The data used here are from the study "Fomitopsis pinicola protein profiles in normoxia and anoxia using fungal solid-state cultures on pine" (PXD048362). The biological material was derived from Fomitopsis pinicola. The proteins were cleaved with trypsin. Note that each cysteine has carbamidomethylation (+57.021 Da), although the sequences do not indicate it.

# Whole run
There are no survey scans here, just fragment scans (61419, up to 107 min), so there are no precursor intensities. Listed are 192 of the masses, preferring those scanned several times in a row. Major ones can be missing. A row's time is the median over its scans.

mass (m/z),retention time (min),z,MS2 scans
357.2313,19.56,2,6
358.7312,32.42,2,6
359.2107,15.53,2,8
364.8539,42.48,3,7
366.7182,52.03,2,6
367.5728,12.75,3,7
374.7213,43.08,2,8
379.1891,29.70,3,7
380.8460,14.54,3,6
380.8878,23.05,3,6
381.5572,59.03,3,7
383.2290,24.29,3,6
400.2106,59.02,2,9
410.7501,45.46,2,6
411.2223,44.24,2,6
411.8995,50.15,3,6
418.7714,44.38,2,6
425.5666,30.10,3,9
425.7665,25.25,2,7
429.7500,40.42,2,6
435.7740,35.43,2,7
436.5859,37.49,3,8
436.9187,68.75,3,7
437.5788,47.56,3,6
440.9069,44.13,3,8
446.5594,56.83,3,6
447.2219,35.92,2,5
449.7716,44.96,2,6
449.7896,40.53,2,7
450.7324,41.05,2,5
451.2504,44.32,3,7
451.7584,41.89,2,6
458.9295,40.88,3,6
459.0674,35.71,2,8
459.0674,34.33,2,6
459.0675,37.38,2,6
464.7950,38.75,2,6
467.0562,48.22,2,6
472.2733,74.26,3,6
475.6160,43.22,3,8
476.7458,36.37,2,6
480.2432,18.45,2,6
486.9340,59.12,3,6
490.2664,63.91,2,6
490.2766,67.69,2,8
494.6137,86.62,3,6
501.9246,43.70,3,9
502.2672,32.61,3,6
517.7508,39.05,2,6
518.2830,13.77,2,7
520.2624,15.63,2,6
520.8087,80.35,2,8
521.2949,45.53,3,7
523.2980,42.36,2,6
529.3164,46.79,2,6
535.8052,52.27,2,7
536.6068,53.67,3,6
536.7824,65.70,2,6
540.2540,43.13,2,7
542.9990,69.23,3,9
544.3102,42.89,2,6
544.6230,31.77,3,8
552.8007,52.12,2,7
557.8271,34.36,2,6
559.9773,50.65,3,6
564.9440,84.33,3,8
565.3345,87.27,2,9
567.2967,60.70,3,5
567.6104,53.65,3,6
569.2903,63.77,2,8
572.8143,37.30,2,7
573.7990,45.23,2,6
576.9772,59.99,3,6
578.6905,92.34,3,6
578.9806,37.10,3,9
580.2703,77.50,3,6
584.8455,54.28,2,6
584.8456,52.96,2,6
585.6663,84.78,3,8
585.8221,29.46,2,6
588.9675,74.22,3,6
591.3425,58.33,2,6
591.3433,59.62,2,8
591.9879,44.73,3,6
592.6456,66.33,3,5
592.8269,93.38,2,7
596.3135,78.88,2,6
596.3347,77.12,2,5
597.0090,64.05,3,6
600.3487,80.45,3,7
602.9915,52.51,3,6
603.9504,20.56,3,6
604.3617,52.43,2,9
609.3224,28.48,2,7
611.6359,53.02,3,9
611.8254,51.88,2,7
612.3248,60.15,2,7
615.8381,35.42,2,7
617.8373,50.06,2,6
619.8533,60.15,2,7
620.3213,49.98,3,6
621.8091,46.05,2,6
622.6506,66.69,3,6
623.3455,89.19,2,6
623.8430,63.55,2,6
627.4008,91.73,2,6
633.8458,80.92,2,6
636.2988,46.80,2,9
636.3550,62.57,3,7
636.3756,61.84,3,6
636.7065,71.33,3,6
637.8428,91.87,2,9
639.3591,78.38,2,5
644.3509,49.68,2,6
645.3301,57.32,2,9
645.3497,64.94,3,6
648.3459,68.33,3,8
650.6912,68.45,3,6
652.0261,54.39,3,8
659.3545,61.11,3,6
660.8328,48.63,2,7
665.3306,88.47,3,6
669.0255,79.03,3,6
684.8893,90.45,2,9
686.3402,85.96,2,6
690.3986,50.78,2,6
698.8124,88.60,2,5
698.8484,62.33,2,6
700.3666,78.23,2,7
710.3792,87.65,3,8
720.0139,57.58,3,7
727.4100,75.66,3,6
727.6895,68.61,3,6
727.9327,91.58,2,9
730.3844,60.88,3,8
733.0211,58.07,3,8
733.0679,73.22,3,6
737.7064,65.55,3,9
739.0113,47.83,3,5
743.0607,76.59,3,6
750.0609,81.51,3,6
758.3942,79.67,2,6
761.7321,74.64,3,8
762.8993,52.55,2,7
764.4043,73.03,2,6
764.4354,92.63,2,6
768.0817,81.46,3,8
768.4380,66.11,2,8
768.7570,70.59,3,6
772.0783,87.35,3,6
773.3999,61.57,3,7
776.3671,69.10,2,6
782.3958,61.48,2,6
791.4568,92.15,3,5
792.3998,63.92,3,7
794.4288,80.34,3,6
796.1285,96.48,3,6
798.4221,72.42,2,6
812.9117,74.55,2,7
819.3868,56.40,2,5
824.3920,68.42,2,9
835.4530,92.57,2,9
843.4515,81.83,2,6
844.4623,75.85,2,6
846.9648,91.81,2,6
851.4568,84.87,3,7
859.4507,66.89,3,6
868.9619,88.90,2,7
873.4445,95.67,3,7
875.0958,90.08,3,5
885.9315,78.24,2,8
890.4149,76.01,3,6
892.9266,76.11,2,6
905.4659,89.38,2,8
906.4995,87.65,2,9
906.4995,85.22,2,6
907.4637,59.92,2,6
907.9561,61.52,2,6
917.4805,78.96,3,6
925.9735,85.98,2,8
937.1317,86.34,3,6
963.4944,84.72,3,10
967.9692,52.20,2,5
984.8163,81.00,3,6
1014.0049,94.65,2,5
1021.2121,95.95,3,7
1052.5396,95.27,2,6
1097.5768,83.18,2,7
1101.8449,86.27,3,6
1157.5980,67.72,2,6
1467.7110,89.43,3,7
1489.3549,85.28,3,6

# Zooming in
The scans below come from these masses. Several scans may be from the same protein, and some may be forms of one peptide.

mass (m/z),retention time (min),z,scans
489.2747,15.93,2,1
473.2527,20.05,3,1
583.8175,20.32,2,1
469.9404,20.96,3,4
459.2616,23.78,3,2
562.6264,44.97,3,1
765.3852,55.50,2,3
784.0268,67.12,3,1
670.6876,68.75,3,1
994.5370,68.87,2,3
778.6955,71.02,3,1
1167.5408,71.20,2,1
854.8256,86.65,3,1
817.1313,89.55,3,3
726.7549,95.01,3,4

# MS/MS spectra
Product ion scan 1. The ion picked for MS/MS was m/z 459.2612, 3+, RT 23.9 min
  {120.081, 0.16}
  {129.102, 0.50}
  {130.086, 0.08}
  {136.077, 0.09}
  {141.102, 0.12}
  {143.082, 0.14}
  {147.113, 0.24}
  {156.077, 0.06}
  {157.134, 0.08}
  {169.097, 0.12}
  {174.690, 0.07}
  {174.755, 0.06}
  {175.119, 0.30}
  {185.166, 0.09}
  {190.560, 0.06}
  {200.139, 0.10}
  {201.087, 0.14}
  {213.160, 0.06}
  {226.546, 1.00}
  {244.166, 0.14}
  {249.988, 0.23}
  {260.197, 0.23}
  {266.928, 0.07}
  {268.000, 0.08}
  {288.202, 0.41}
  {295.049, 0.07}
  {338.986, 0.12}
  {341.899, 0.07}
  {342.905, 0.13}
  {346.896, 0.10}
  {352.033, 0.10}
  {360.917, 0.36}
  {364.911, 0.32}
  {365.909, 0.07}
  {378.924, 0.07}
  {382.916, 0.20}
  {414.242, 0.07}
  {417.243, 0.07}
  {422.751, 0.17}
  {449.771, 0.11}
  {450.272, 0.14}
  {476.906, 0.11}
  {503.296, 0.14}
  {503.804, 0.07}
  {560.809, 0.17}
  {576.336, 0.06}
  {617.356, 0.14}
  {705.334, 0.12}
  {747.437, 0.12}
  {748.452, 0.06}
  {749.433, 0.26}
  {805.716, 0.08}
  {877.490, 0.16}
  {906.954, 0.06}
Possible identities:
- AALDKQGFKIER | 99%
From: Dihydroxyacetone kinase (FOMPIDRAFT_1023465, S8FHL0, Fomitopsis schrenkii)
Identified fragments:
* 175.119 = y1
* 417.243 = y3
* 749.433 = y6
* 877.490 = y7
* 503.296 = y8^2
* 560.809 = y9^2
* 617.356 = y10^2
* 143.082 = b2
* 120.081 = F immonium

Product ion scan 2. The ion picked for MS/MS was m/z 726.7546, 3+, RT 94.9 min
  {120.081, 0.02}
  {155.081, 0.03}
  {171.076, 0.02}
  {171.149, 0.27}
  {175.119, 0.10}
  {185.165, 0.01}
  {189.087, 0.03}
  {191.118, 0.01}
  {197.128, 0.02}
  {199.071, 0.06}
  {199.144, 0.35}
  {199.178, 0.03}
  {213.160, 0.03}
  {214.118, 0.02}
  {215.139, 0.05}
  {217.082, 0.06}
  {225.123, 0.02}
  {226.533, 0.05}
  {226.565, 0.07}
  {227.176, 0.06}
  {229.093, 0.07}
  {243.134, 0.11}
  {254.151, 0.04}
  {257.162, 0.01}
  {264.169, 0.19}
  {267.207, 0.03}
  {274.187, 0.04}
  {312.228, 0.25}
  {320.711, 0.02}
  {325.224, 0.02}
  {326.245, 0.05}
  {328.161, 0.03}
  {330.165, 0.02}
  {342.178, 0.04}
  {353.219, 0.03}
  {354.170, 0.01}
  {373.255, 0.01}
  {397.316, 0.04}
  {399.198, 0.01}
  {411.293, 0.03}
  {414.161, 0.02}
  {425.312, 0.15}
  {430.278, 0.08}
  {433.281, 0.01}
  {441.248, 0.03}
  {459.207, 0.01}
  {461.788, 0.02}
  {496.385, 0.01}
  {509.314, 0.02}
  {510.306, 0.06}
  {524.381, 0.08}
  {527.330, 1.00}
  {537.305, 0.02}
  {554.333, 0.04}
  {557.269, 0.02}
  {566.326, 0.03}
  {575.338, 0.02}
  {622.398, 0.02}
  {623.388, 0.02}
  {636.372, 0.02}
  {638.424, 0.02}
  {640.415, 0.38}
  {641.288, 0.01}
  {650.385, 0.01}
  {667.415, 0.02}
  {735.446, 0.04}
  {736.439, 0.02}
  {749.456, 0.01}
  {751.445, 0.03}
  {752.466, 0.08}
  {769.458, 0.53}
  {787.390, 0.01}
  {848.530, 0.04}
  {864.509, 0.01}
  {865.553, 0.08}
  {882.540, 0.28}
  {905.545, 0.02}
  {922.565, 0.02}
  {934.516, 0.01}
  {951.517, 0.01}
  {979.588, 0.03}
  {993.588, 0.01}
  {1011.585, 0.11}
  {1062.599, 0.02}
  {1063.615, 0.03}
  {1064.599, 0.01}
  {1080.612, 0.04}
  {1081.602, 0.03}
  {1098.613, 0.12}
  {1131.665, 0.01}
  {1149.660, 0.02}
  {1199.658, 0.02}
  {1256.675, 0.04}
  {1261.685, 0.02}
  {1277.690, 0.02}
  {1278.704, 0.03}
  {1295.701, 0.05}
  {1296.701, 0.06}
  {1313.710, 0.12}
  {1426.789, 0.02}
Possible identities:
- VVLLVNNLGGTSELELPGVVR | 99%
From: Dihydroxyacetone kinase (FOMPIDRAFT_1023465, S8FHL0, Fomitopsis schrenkii)
Identified fragments:
* 175.119 = y1
* 274.187 = y2
* 373.255 = y3
* 430.278 = y4
* 527.330 = y5
* 264.169 = y5^2
* 640.415 = y6
* 320.711 = y6^2
* 769.458 = y7
* 882.540 = y8
* 1011.585 = y9
* 1098.613 = y10
* 1199.658 = y11
* 1256.675 = y12
* 1313.710 = y13
* 1426.789 = y14
* 199.144 = b2
* 312.228 = b3
* 425.312 = b4
* 524.381 = b5
* 638.424 = b6
* 752.466 = b7
* 865.553 = b8
* 922.565 = b9
* 979.588 = b10
* 257.162 = y2-NH3
* 510.306 = y5-NH3
* 623.388 = y6-NH3
* 751.445 = y7-H2O
* 1080.612 = y10-H2O
* 1295.701 = y13-H2O
* 735.446 = b7-NH3
* 848.530 = b8-NH3
* 905.545 = b9-NH3
* 1063.615 = b11-NH3
* 1149.660 = b12-H2O
* 1278.704 = b13-H2O
* 171.149 = a2
* 397.316 = a4
* 496.385 = a5
* 155.081 = PG internal
* 171.076 = TS-H2O internal
* 185.165 = VL-CO internal
* 189.087 = TS internal
* 199.071 = SE-H2O internal
* 213.160 = VL internal
* 214.118 = VN internal
* 215.139 = EL-CO internal
* 217.082 = SE internal
* 225.123 = EL-H2O internal
* 227.176 = LL internal
* 229.093 = NN internal
* 243.134 = EL internal
* 254.151 = PGV internal
* 326.245 = VLL internal
* 328.161 = VNN internal
* 330.165 = SEL internal
* 342.178 = NNL internal
* 353.219 = PGVV internal
* 399.198 = NNLG internal
* 441.248 = LVNN internal
* 459.207 = SELE internal
* 1296.701 = y13-H2O 13C

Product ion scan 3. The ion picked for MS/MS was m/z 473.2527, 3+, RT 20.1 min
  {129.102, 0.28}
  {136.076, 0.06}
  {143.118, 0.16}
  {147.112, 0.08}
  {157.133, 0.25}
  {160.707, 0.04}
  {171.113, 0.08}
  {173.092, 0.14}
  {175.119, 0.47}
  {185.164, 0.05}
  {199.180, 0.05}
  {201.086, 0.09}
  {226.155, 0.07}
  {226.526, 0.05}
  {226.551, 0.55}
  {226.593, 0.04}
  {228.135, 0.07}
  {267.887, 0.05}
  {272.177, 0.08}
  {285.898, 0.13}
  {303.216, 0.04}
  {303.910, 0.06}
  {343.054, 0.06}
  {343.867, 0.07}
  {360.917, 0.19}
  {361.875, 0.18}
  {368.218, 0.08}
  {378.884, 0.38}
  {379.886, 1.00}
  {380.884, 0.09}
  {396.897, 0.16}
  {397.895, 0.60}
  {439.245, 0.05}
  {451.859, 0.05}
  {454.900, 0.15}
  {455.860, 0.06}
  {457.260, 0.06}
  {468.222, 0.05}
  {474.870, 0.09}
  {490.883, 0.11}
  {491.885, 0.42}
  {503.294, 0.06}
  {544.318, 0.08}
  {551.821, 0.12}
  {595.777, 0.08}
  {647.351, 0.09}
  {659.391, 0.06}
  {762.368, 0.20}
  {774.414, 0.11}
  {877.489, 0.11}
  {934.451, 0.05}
Possible identities:
- AEDPKAFGEAVKR | 90%
From: Dihydroxyacetone kinase (FOMPIDRAFT_1023465, S8FHL0, Fomitopsis schrenkii)
Identified fragments:
* 175.119 = y1
* 303.216 = y2
* 659.391 = y6
* 877.489 = y8
* 439.245 = y8^2
* 503.294 = y9^2
* 551.821 = y10^2
* 368.218 = y10^3
* 201.086 = b2
* 173.092 = a2

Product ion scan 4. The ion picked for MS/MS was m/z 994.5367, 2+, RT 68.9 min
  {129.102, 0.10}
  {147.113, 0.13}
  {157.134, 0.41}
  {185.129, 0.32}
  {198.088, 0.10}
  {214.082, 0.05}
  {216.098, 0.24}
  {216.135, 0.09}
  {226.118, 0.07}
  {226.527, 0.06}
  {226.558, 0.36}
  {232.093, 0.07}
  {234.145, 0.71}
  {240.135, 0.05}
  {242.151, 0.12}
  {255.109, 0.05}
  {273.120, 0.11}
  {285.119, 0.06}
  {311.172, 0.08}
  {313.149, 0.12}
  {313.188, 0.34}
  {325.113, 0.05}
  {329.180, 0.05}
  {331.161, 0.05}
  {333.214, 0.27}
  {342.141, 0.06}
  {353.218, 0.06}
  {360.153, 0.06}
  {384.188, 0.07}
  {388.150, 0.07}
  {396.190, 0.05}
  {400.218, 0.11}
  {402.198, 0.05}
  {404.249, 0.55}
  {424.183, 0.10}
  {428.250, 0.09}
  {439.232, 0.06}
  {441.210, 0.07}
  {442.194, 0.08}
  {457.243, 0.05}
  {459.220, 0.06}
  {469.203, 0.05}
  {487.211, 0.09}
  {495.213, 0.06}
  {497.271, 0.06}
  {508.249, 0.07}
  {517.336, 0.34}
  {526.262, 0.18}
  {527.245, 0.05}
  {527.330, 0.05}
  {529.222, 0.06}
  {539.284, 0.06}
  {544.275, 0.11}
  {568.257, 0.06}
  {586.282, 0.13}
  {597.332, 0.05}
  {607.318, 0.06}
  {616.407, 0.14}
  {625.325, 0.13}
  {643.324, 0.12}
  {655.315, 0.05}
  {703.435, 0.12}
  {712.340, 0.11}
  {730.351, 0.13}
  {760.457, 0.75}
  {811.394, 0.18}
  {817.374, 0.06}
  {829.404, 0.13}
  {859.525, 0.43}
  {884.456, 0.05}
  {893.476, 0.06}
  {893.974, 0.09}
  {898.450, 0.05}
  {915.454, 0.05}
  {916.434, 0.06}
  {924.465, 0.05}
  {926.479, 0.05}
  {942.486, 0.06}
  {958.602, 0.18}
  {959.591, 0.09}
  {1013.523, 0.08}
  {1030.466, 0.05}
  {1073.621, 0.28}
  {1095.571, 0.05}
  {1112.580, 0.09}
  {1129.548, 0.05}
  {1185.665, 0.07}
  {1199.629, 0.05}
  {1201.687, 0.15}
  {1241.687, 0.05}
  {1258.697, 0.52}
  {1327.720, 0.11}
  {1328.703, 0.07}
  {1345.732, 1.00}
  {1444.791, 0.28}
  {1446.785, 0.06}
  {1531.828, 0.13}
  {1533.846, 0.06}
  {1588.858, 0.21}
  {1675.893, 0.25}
Possible identities:
- ALQSGSVSGQDVVGSVIAVSK | 99%
From: Dihydroxyacetone kinase (FOMPIDRAFT_1023465, S8FHL0, Fomitopsis schrenkii)
Identified fragments:
* 147.113 = y1
* 234.145 = y2
* 333.214 = y3
* 404.249 = y4
* 517.336 = y5
* 616.407 = y6
* 703.435 = y7
* 760.457 = y8
* 859.525 = y9
* 958.602 = y10
* 1073.621 = y11
* 1201.687 = y12
* 1258.697 = y13
* 1345.732 = y14
* 1444.791 = y15
* 1531.828 = y16
* 1588.858 = y17
* 1675.893 = y18
* 185.129 = b2
* 313.188 = b3
* 400.218 = b4
* 457.243 = b5
* 544.275 = b6
* 915.454 = b10
* 1129.548 = b12
* 129.102 = y1-H2O
* 216.135 = y2-H2O
* 1241.687 = y13-NH3
* 1327.720 = y14-H2O
* 1328.703 = y14-NH3
* 893.476 = y19-H2O^2
* 893.974 = y19-NH3^2
* 439.232 = b5-H2O
* 526.262 = b6-H2O
* 527.245 = b6-NH3
* 625.325 = b7-H2O
* 157.134 = a2
* 198.088 = QS-H2O internal
* 214.082 = SGS-H2O internal
* 216.098 = QS internal
* 232.093 = SGS internal
* 242.151 = LQ internal
* 255.109 = QSG-H2O internal
* 273.120 = QSG internal
* 311.172 = LQS-H2O internal
* 329.180 = LQS internal
* 331.161 = SGSV internal
* 360.153 = QSGS internal
* 388.150 = SGQD internal

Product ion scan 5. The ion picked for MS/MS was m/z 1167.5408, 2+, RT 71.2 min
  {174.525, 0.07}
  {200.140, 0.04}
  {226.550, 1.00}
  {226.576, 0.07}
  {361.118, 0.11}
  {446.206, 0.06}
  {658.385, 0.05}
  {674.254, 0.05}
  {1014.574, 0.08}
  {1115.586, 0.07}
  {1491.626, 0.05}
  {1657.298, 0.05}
Possible identities:
- MDNIAGDGDCGLTLQDGANGVLK | 60%
From: Dihydroxyacetone kinase (FOMPIDRAFT_1023465, S8FHL0, Fomitopsis schrenkii), if the peptide is right
Identified fragments:
* 658.385 = y7
* 1014.574 = y10
* 1115.586 = y11
* 361.118 = b3

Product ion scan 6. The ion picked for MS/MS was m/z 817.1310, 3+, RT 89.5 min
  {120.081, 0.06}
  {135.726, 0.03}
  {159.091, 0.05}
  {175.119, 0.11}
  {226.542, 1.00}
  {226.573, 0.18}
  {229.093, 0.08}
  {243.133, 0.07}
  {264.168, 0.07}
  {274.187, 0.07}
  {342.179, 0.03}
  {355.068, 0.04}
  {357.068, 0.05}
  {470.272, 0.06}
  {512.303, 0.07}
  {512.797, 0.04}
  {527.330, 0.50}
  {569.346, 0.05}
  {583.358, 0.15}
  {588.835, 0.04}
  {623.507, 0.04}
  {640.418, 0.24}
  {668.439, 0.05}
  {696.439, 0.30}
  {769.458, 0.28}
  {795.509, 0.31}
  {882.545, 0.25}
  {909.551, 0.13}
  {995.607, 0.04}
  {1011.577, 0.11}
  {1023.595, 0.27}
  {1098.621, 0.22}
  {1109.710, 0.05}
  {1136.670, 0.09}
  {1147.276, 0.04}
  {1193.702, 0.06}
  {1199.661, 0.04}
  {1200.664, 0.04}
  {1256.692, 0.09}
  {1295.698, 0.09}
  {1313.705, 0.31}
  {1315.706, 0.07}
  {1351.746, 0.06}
Compared with scan 2, this peptide measures about 271.13 Da heavier. Shared peaks include that scan's y6, y7, y8, y9, y10, y11, y12 and y13. Moved by the same mass: scan 2's b2 to 470.272 (b4 here), b3 to 583.358 (b5 here), b4 to 696.439 (b6 here), b5 to 795.509 (b7 here), b6 to 909.551 (b8 here).
Possible identities:
- DRVVLLVNNLGGTSELELPGVVR | 99%
From: Dihydroxyacetone kinase (FOMPIDRAFT_1023465, S8FHL0, Fomitopsis schrenkii)
Identified fragments:
* 175.119 = y1
* 274.187 = y2
* 527.330 = y5
* 264.168 = y5^2
* 640.418 = y6
* 769.458 = y7
* 882.545 = y8
* 1011.577 = y9
* 1098.621 = y10
* 1199.661 = y11
* 1256.692 = y12
* 1313.705 = y13
* 470.272 = b4
* 583.358 = b5
* 696.439 = b6
* 795.509 = b7
* 909.551 = b8
* 1023.595 = b9
* 512.303 = b9^2
* 1136.670 = b10
* 1193.702 = b11
* 1295.698 = y13-H2O
* 588.835 = b11-NH3^2
* 995.607 = a9
* 229.093 = NN internal
* 243.133 = EL internal
* 342.179 = NNL internal
* 1200.664 = y11 13C

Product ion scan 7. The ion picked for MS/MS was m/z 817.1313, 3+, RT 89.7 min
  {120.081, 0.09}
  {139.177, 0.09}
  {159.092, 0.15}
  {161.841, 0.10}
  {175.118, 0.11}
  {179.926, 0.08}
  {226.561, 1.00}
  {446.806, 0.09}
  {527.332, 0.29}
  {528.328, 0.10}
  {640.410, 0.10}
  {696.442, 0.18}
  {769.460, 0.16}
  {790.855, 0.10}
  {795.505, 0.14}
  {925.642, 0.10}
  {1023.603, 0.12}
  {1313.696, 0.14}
Same precursor as scan 6 and at about the same time. The peaks in common include scan 6's b6, b7, b9, y1, y5, y6, y7 and y13.
Possible identities:
- DRVVLLVNNLGGTSELELPGVVR | 90%
From: Dihydroxyacetone kinase (FOMPIDRAFT_1023465, S8FHL0, Fomitopsis schrenkii)
Identified fragments:
* 175.118 = y1
* 527.332 = y5
* 640.410 = y6
* 769.460 = y7
* 1313.696 = y13
* 696.442 = b6
* 795.505 = b7
* 1023.603 = b9

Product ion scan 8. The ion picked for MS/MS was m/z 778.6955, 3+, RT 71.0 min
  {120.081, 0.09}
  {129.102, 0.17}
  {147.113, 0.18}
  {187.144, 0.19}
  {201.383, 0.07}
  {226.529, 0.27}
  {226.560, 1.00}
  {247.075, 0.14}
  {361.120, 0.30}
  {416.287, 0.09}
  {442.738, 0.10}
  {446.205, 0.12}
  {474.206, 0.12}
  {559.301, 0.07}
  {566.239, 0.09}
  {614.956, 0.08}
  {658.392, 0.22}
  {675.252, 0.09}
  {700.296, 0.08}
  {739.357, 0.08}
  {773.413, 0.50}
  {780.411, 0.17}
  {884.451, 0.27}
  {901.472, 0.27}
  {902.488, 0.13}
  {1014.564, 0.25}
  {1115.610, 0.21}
Possible identities:
- MDNIAGDGDCGLTLQDGANGVLK | 90%
From: Dihydroxyacetone kinase (FOMPIDRAFT_1023465, S8FHL0, Fomitopsis schrenkii)
Identified fragments:
* 147.113 = y1
* 416.287 = y4
* 658.392 = y7
* 773.413 = y8
* 901.472 = y9
* 1014.564 = y10
* 1115.610 = y11
* 247.075 = b2
* 361.120 = b3
* 474.206 = b4
* 129.102 = y1-H2O
* 884.451 = y9-NH3
* 446.205 = a4

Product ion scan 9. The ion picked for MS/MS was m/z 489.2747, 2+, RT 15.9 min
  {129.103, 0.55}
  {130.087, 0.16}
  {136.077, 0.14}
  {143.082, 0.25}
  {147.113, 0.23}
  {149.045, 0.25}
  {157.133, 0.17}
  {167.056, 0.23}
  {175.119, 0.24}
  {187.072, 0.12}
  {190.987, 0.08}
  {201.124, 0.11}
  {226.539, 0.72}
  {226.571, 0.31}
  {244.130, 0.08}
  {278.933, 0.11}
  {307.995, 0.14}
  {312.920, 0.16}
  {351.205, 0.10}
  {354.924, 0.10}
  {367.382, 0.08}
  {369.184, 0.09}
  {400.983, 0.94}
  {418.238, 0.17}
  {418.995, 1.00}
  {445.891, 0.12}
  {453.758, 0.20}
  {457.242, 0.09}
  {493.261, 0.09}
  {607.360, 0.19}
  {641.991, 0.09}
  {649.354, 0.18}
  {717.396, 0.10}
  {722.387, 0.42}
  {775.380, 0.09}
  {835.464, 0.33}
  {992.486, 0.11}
Relative to scan 1, the neutral mass is about 398.23 Da lighter. Recurring here: that scan's b2. Shifted by that mass, divided by the ion's charge: scan 1's y6 to 351.205 (y3 here), y10^2 to 418.238 (y7^2 here).
Possible identities:
- AALDKQGFK | 99%
From: Dihydroxyacetone kinase (FOMPIDRAFT_1023465, S8FHL0, Fomitopsis schrenkii)
Identified fragments:
* 147.113 = y1
* 351.205 = y3
* 607.360 = y5
* 722.387 = y6
* 835.464 = y7
* 418.238 = y7^2
* 453.758 = y8^2
* 143.082 = b2
* 129.103 = y1-H2O
* 130.087 = y1-NH3

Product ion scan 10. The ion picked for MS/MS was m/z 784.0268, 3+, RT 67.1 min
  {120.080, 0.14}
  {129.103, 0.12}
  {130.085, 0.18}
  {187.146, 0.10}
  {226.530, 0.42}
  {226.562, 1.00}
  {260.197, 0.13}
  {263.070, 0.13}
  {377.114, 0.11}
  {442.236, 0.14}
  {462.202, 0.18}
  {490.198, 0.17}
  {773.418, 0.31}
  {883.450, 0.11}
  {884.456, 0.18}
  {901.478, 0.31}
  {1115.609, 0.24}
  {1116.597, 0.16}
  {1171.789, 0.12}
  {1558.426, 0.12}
Relative to scan 8, the neutral mass is about 15.99 Da heavier. Shared peaks include scan 8's y8, y9 and y11. Moved by the same mass: that scan's b2 to 263.070, b3 to 377.114, b4 to 490.198.
Possible identities:
- M[Oxidation]DNIAGDGDCGLTLQDGANGVLK | 90%
From: Dihydroxyacetone kinase (FOMPIDRAFT_1023465, S8FHL0, Fomitopsis schrenkii)
Identified fragments:
* 260.197 = y2
* 773.418 = y8
* 901.478 = y9
* 1115.609 = y11
* 263.070 = b2
* 377.114 = b3
* 490.198 = b4
* 129.103 = y1-H2O
* 130.085 = y1-NH3
* 884.456 = y9-NH3
* 442.236 = y9-H2O^2
* 462.202 = a4

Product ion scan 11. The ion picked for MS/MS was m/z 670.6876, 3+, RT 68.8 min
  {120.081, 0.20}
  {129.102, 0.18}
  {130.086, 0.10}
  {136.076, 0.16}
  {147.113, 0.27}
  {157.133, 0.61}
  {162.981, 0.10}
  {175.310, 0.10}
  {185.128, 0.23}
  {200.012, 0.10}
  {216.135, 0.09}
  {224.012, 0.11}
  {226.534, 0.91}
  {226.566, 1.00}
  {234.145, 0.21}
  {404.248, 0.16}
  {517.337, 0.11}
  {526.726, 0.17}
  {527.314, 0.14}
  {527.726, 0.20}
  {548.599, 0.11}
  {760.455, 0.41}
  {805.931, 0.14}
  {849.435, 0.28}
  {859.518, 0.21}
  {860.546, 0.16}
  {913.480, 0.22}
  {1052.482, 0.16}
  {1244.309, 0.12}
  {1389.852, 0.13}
Relative to scan 4, the neutral mass is about 21.98 Da heavier. Shared peaks include scan 4's b2, y1, y2, y4, y5, y8 and y9.
Possible identities:
- ALQSGSVSGQDVVGSVIAVSK, carrying a sodium ion in place of a proton (+21.982 Da) at an undetermined site | 90%
From: Dihydroxyacetone kinase (FOMPIDRAFT_1023465, S8FHL0, Fomitopsis schrenkii)
Identified fragments:
* 147.113 = y1
* 234.145 = y2
* 404.248 = y4
* 517.337 = y5
* 760.455 = y8
* 859.518 = y9
* 805.931 = y17^2
* 849.435 = y18^2
* 913.480 = y19^2
* 185.128 = b2
* 1052.482 = b11
* 129.102 = y1-H2O
* 130.086 = y1-NH3
* 216.135 = y2-H2O
* 157.133 = a2

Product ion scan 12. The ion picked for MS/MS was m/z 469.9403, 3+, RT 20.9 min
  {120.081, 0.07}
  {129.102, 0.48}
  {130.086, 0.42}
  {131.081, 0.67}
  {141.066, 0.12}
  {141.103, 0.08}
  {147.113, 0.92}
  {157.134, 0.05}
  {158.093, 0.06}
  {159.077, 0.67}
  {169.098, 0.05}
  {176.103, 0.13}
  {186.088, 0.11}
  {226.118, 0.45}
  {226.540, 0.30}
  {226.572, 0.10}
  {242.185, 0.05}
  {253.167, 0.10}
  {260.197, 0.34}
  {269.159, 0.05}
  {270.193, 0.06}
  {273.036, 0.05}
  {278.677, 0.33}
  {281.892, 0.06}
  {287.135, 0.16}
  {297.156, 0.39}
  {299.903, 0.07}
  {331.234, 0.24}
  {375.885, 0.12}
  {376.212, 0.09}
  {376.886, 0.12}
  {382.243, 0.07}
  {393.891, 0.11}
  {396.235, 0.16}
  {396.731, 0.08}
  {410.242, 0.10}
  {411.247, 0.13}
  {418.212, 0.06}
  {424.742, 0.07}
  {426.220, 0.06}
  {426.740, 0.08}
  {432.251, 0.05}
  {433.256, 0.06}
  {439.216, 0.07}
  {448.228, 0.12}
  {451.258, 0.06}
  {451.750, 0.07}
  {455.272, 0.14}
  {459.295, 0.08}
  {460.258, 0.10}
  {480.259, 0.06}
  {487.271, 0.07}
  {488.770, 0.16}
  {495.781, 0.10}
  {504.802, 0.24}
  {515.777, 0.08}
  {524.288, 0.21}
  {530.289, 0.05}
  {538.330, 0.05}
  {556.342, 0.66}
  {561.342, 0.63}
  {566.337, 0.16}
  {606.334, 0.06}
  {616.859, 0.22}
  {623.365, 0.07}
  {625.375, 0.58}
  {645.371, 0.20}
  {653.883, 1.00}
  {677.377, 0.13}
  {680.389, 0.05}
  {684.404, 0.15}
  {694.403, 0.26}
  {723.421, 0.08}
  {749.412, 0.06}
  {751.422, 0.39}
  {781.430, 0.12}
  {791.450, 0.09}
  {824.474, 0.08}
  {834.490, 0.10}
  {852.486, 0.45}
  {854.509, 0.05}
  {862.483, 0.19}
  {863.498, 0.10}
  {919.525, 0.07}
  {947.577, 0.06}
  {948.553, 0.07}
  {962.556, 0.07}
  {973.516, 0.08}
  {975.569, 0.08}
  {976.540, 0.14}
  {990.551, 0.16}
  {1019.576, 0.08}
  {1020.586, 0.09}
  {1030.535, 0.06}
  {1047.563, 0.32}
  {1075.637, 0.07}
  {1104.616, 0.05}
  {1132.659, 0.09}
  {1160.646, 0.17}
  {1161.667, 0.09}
Possible identities:
- TGQLRPAGAPQAIK | 99%
From: Dihydroxyacetone kinase (FOMPIDRAFT_1023465, S8FHL0, Fomitopsis schrenkii)
Identified fragments:
* 147.113 = y1
* 260.197 = y2
* 331.234 = y3
* 459.295 = y4
* 556.342 = y5
* 278.677 = y5^2
* 684.404 = y7
* 852.486 = y9
* 504.802 = y10^2
* 561.342 = y11^2
* 625.375 = y12^2
* 653.883 = y13^2
* 159.077 = b2
* 287.135 = b3
* 781.430 = b8
* 426.740 = b9^2
* 129.102 = y1-H2O
* 130.086 = y1-NH3
* 242.185 = y2-H2O
* 616.859 = y12-NH3^2
* 645.371 = y13-NH3^2
* 141.066 = b2-H2O
* 530.289 = b11-H2O^2
* 131.081 = a2
* 141.103 = PA-CO internal
* 158.093 = GQ-CO internal
* 169.098 = PA internal
* 186.088 = GQ internal
* 226.118 = PQ internal
* 270.193 = LR internal
* 297.156 = APQ internal
* 410.242 = PQAI internal
* 455.272 = GQLR internal

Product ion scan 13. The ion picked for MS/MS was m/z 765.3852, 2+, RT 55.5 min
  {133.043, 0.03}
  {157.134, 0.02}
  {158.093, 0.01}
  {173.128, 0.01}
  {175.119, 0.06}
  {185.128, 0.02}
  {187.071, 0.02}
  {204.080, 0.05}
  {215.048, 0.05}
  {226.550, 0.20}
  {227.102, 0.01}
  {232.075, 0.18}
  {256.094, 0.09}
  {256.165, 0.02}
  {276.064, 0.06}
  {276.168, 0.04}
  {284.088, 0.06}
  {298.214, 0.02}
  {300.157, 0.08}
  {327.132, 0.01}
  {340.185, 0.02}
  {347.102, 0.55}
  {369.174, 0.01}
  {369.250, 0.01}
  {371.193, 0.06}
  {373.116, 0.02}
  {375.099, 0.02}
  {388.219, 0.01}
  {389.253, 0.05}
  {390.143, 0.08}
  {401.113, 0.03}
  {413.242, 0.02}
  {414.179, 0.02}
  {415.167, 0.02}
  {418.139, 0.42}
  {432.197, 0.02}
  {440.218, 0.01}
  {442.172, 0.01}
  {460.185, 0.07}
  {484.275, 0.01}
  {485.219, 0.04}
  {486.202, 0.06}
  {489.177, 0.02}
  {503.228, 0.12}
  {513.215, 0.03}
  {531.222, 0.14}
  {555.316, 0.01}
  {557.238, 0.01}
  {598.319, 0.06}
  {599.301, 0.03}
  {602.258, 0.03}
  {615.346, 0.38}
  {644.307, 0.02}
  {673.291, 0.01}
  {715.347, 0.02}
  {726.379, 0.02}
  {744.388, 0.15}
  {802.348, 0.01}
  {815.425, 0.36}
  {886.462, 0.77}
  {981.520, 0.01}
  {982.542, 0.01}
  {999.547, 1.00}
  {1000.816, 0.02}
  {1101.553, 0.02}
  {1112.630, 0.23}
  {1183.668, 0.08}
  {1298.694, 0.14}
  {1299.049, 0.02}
Possible identities:
- ACDAIIAAEPEITR | 99%
From: Dihydroxyacetone kinase (FOMPIDRAFT_1023465, S8FHL0, Fomitopsis schrenkii)
Identified fragments:
* 175.119 = y1
* 276.168 = y2
* 389.253 = y3
* 615.346 = y5
* 744.388 = y6
* 815.425 = y7
* 886.462 = y8
* 999.547 = y9
* 1112.630 = y10
* 1183.668 = y11
* 1298.694 = y12
* 232.075 = b2
* 347.102 = b3
* 418.139 = b4
* 531.222 = b5
* 644.307 = b6
* 715.347 = b7
* 158.093 = y1-NH3
* 598.319 = y5-NH3
* 726.379 = y6-H2O
* 513.215 = b5-H2O
* 204.080 = a2
* 390.143 = a4
* 503.228 = a5
* 157.134 = AI-CO internal
* 185.128 = AI internal
* 187.071 = DA internal
* 227.102 = EP internal
* 256.165 = IAA internal
* 276.064 = CD internal
* 298.214 = AII internal
* 300.157 = DAI internal
* 340.185 = PEI internal
* 369.174 = AAEP internal
* 369.250 = AIIA internal
* 413.242 = DAII internal
* 460.185 = CDAI internal
* 133.043 = C(cam) immonium

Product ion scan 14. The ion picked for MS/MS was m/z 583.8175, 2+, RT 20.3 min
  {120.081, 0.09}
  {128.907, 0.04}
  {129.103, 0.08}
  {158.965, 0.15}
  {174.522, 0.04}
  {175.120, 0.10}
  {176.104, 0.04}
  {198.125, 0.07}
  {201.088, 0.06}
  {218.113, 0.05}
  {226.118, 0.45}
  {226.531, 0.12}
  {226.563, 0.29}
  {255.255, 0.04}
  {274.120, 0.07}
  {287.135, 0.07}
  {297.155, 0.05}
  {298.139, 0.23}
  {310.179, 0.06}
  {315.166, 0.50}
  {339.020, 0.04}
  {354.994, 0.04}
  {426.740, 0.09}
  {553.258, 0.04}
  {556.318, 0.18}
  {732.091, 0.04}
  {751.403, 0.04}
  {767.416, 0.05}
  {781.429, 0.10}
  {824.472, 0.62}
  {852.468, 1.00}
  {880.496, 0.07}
Relative to scan 12, the neutral mass is about 241.18 Da lighter. Shared peaks include scan 12's b3, b8 and b9^2. Shifted by that mass: that scan's y4 to 218.113 (y2 here), y5 to 315.166 (y3 here).
Possible identities:
- TGQLRPAGAPQA | 99%
From: Dihydroxyacetone kinase (FOMPIDRAFT_1023465, S8FHL0, Fomitopsis schrenkii)
Identified fragments:
* 218.113 = y2
* 315.166 = y3
* 767.416 = y8
* 880.496 = y9
* 287.135 = b3
* 556.318 = b5
* 781.429 = b8
* 852.468 = b9
* 426.740 = b9^2
* 201.088 = y2-NH3
* 297.155 = y3-H2O
* 298.139 = y3-NH3
* 824.472 = a9
* 198.125 = PQ-CO internal
* 226.118 = PQ internal

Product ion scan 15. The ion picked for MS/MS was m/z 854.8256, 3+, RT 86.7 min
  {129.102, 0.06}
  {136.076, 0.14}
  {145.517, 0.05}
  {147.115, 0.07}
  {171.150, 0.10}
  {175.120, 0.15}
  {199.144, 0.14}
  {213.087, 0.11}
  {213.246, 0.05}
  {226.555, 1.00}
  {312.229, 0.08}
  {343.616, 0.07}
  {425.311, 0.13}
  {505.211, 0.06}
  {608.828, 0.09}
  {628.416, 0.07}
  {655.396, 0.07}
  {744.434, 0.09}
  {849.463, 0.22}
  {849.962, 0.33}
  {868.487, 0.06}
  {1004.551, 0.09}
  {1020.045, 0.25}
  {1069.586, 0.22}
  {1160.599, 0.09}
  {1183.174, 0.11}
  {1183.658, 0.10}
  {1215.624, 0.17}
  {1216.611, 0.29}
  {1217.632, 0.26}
Compared with scan 2, this peptide measures about 384.21 Da heavier. Recurring here: scan 2's b2, b3, b4 and y1.
Possible identities:
- VVLLVNNLGGTSELELPGVVREVR | 90%
From: Dihydroxyacetone kinase (FOMPIDRAFT_1023465, S8FHL0, Fomitopsis schrenkii)
Identified fragments:
* 175.120 = y1
* 849.463 = y16^2
* 1020.045 = y19^2
* 1069.586 = y20^2
* 199.144 = b2
* 312.229 = b3
* 425.311 = b4
* 171.150 = a2
* 849.962 = y16^2 13C

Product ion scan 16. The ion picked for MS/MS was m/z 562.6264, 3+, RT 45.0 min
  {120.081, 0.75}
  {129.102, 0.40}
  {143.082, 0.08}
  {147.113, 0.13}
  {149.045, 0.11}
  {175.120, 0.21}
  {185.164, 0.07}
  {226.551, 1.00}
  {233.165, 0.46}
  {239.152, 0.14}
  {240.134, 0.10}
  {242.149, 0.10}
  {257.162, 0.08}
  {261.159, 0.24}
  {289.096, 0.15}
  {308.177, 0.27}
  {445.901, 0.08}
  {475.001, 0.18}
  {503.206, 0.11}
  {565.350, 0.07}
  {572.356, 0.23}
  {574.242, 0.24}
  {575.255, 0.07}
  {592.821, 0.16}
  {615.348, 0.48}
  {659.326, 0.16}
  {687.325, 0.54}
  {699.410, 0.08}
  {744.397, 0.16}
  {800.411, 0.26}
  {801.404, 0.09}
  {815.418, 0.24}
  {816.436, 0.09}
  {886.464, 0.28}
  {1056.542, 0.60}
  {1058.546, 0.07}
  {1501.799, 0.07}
Against scan 13, this peptide measures about 156.10 Da heavier. Shared peaks include that scan's y1, y5, y6 and y8. Shifted by that mass: that scan's b3 to 503.206 (b4 here), b4 to 574.242 (b5 here), b5 to 687.325 (b6 here), b6 to 800.411 (b7 here).
Possible identities:
- RACDAIIAAEPEITR | 99%
From: Dihydroxyacetone kinase (FOMPIDRAFT_1023465, S8FHL0, Fomitopsis schrenkii)
Identified fragments:
* 175.120 = y1
* 615.348 = y5
* 308.177 = y5^2
* 744.397 = y6
* 886.464 = y8
* 503.206 = b4
* 574.242 = b5
* 687.325 = b6
* 800.411 = b7

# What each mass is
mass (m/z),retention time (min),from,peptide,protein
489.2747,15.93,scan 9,AALDKQGFK,Dihydroxyacetone kinase (S8FHL0)
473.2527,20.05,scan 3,AEDPKAFGEAVKR,Dihydroxyacetone kinase (S8FHL0)
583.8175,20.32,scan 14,TGQLRPAGAPQA,Dihydroxyacetone kinase (S8FHL0)
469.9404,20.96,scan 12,TGQLRPAGAPQAIK,Dihydroxyacetone kinase (S8FHL0)
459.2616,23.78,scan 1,AALDKQGFKIER,Dihydroxyacetone kinase (S8FHL0)
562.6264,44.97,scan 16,RACDAIIAAEPEITR,Dihydroxyacetone kinase (S8FHL0)
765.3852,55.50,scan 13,ACDAIIAAEPEITR,Dihydroxyacetone kinase (S8FHL0)
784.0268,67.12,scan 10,M[Oxidation]DNIAGDGDCGLTLQDGANGVLK,Dihydroxyacetone kinase (S8FHL0)
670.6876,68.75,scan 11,ALQSGSVSGQDVVGSVIAVSK with a sodium ion in place of a proton (+21.982 Da); the site is not settled,Dihydroxyacetone kinase (S8FHL0)
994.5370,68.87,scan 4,ALQSGSVSGQDVVGSVIAVSK,Dihydroxyacetone kinase (S8FHL0)
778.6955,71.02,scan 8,MDNIAGDGDCGLTLQDGANGVLK,Dihydroxyacetone kinase (S8FHL0)
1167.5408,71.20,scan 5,MDNIAGDGDCGLTLQDGANGVLK (uncertain),"Dihydroxyacetone kinase (S8FHL0), if the peptide is right"
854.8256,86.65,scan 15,VVLLVNNLGGTSELELPGVVREVR,Dihydroxyacetone kinase (S8FHL0)
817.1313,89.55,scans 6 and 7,DRVVLLVNNLGGTSELELPGVVR,Dihydroxyacetone kinase (S8FHL0)
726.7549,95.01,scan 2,VVLLVNNLGGTSELELPGVVR,Dihydroxyacetone kinase (S8FHL0)

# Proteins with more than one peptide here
- Scans 1, 2, 3, 4, 6, 7, 8, 9, 10, 11, 12, 13, 14, 15 and 16: 12 peptides of Dihydroxyacetone kinase (FOMPIDRAFT_1023465, S8FHL0, Fomitopsis schrenkii). These scans cover residues 268-305, 371-384 and 387-457 of its 596 residues. Scan 5 may belong here too.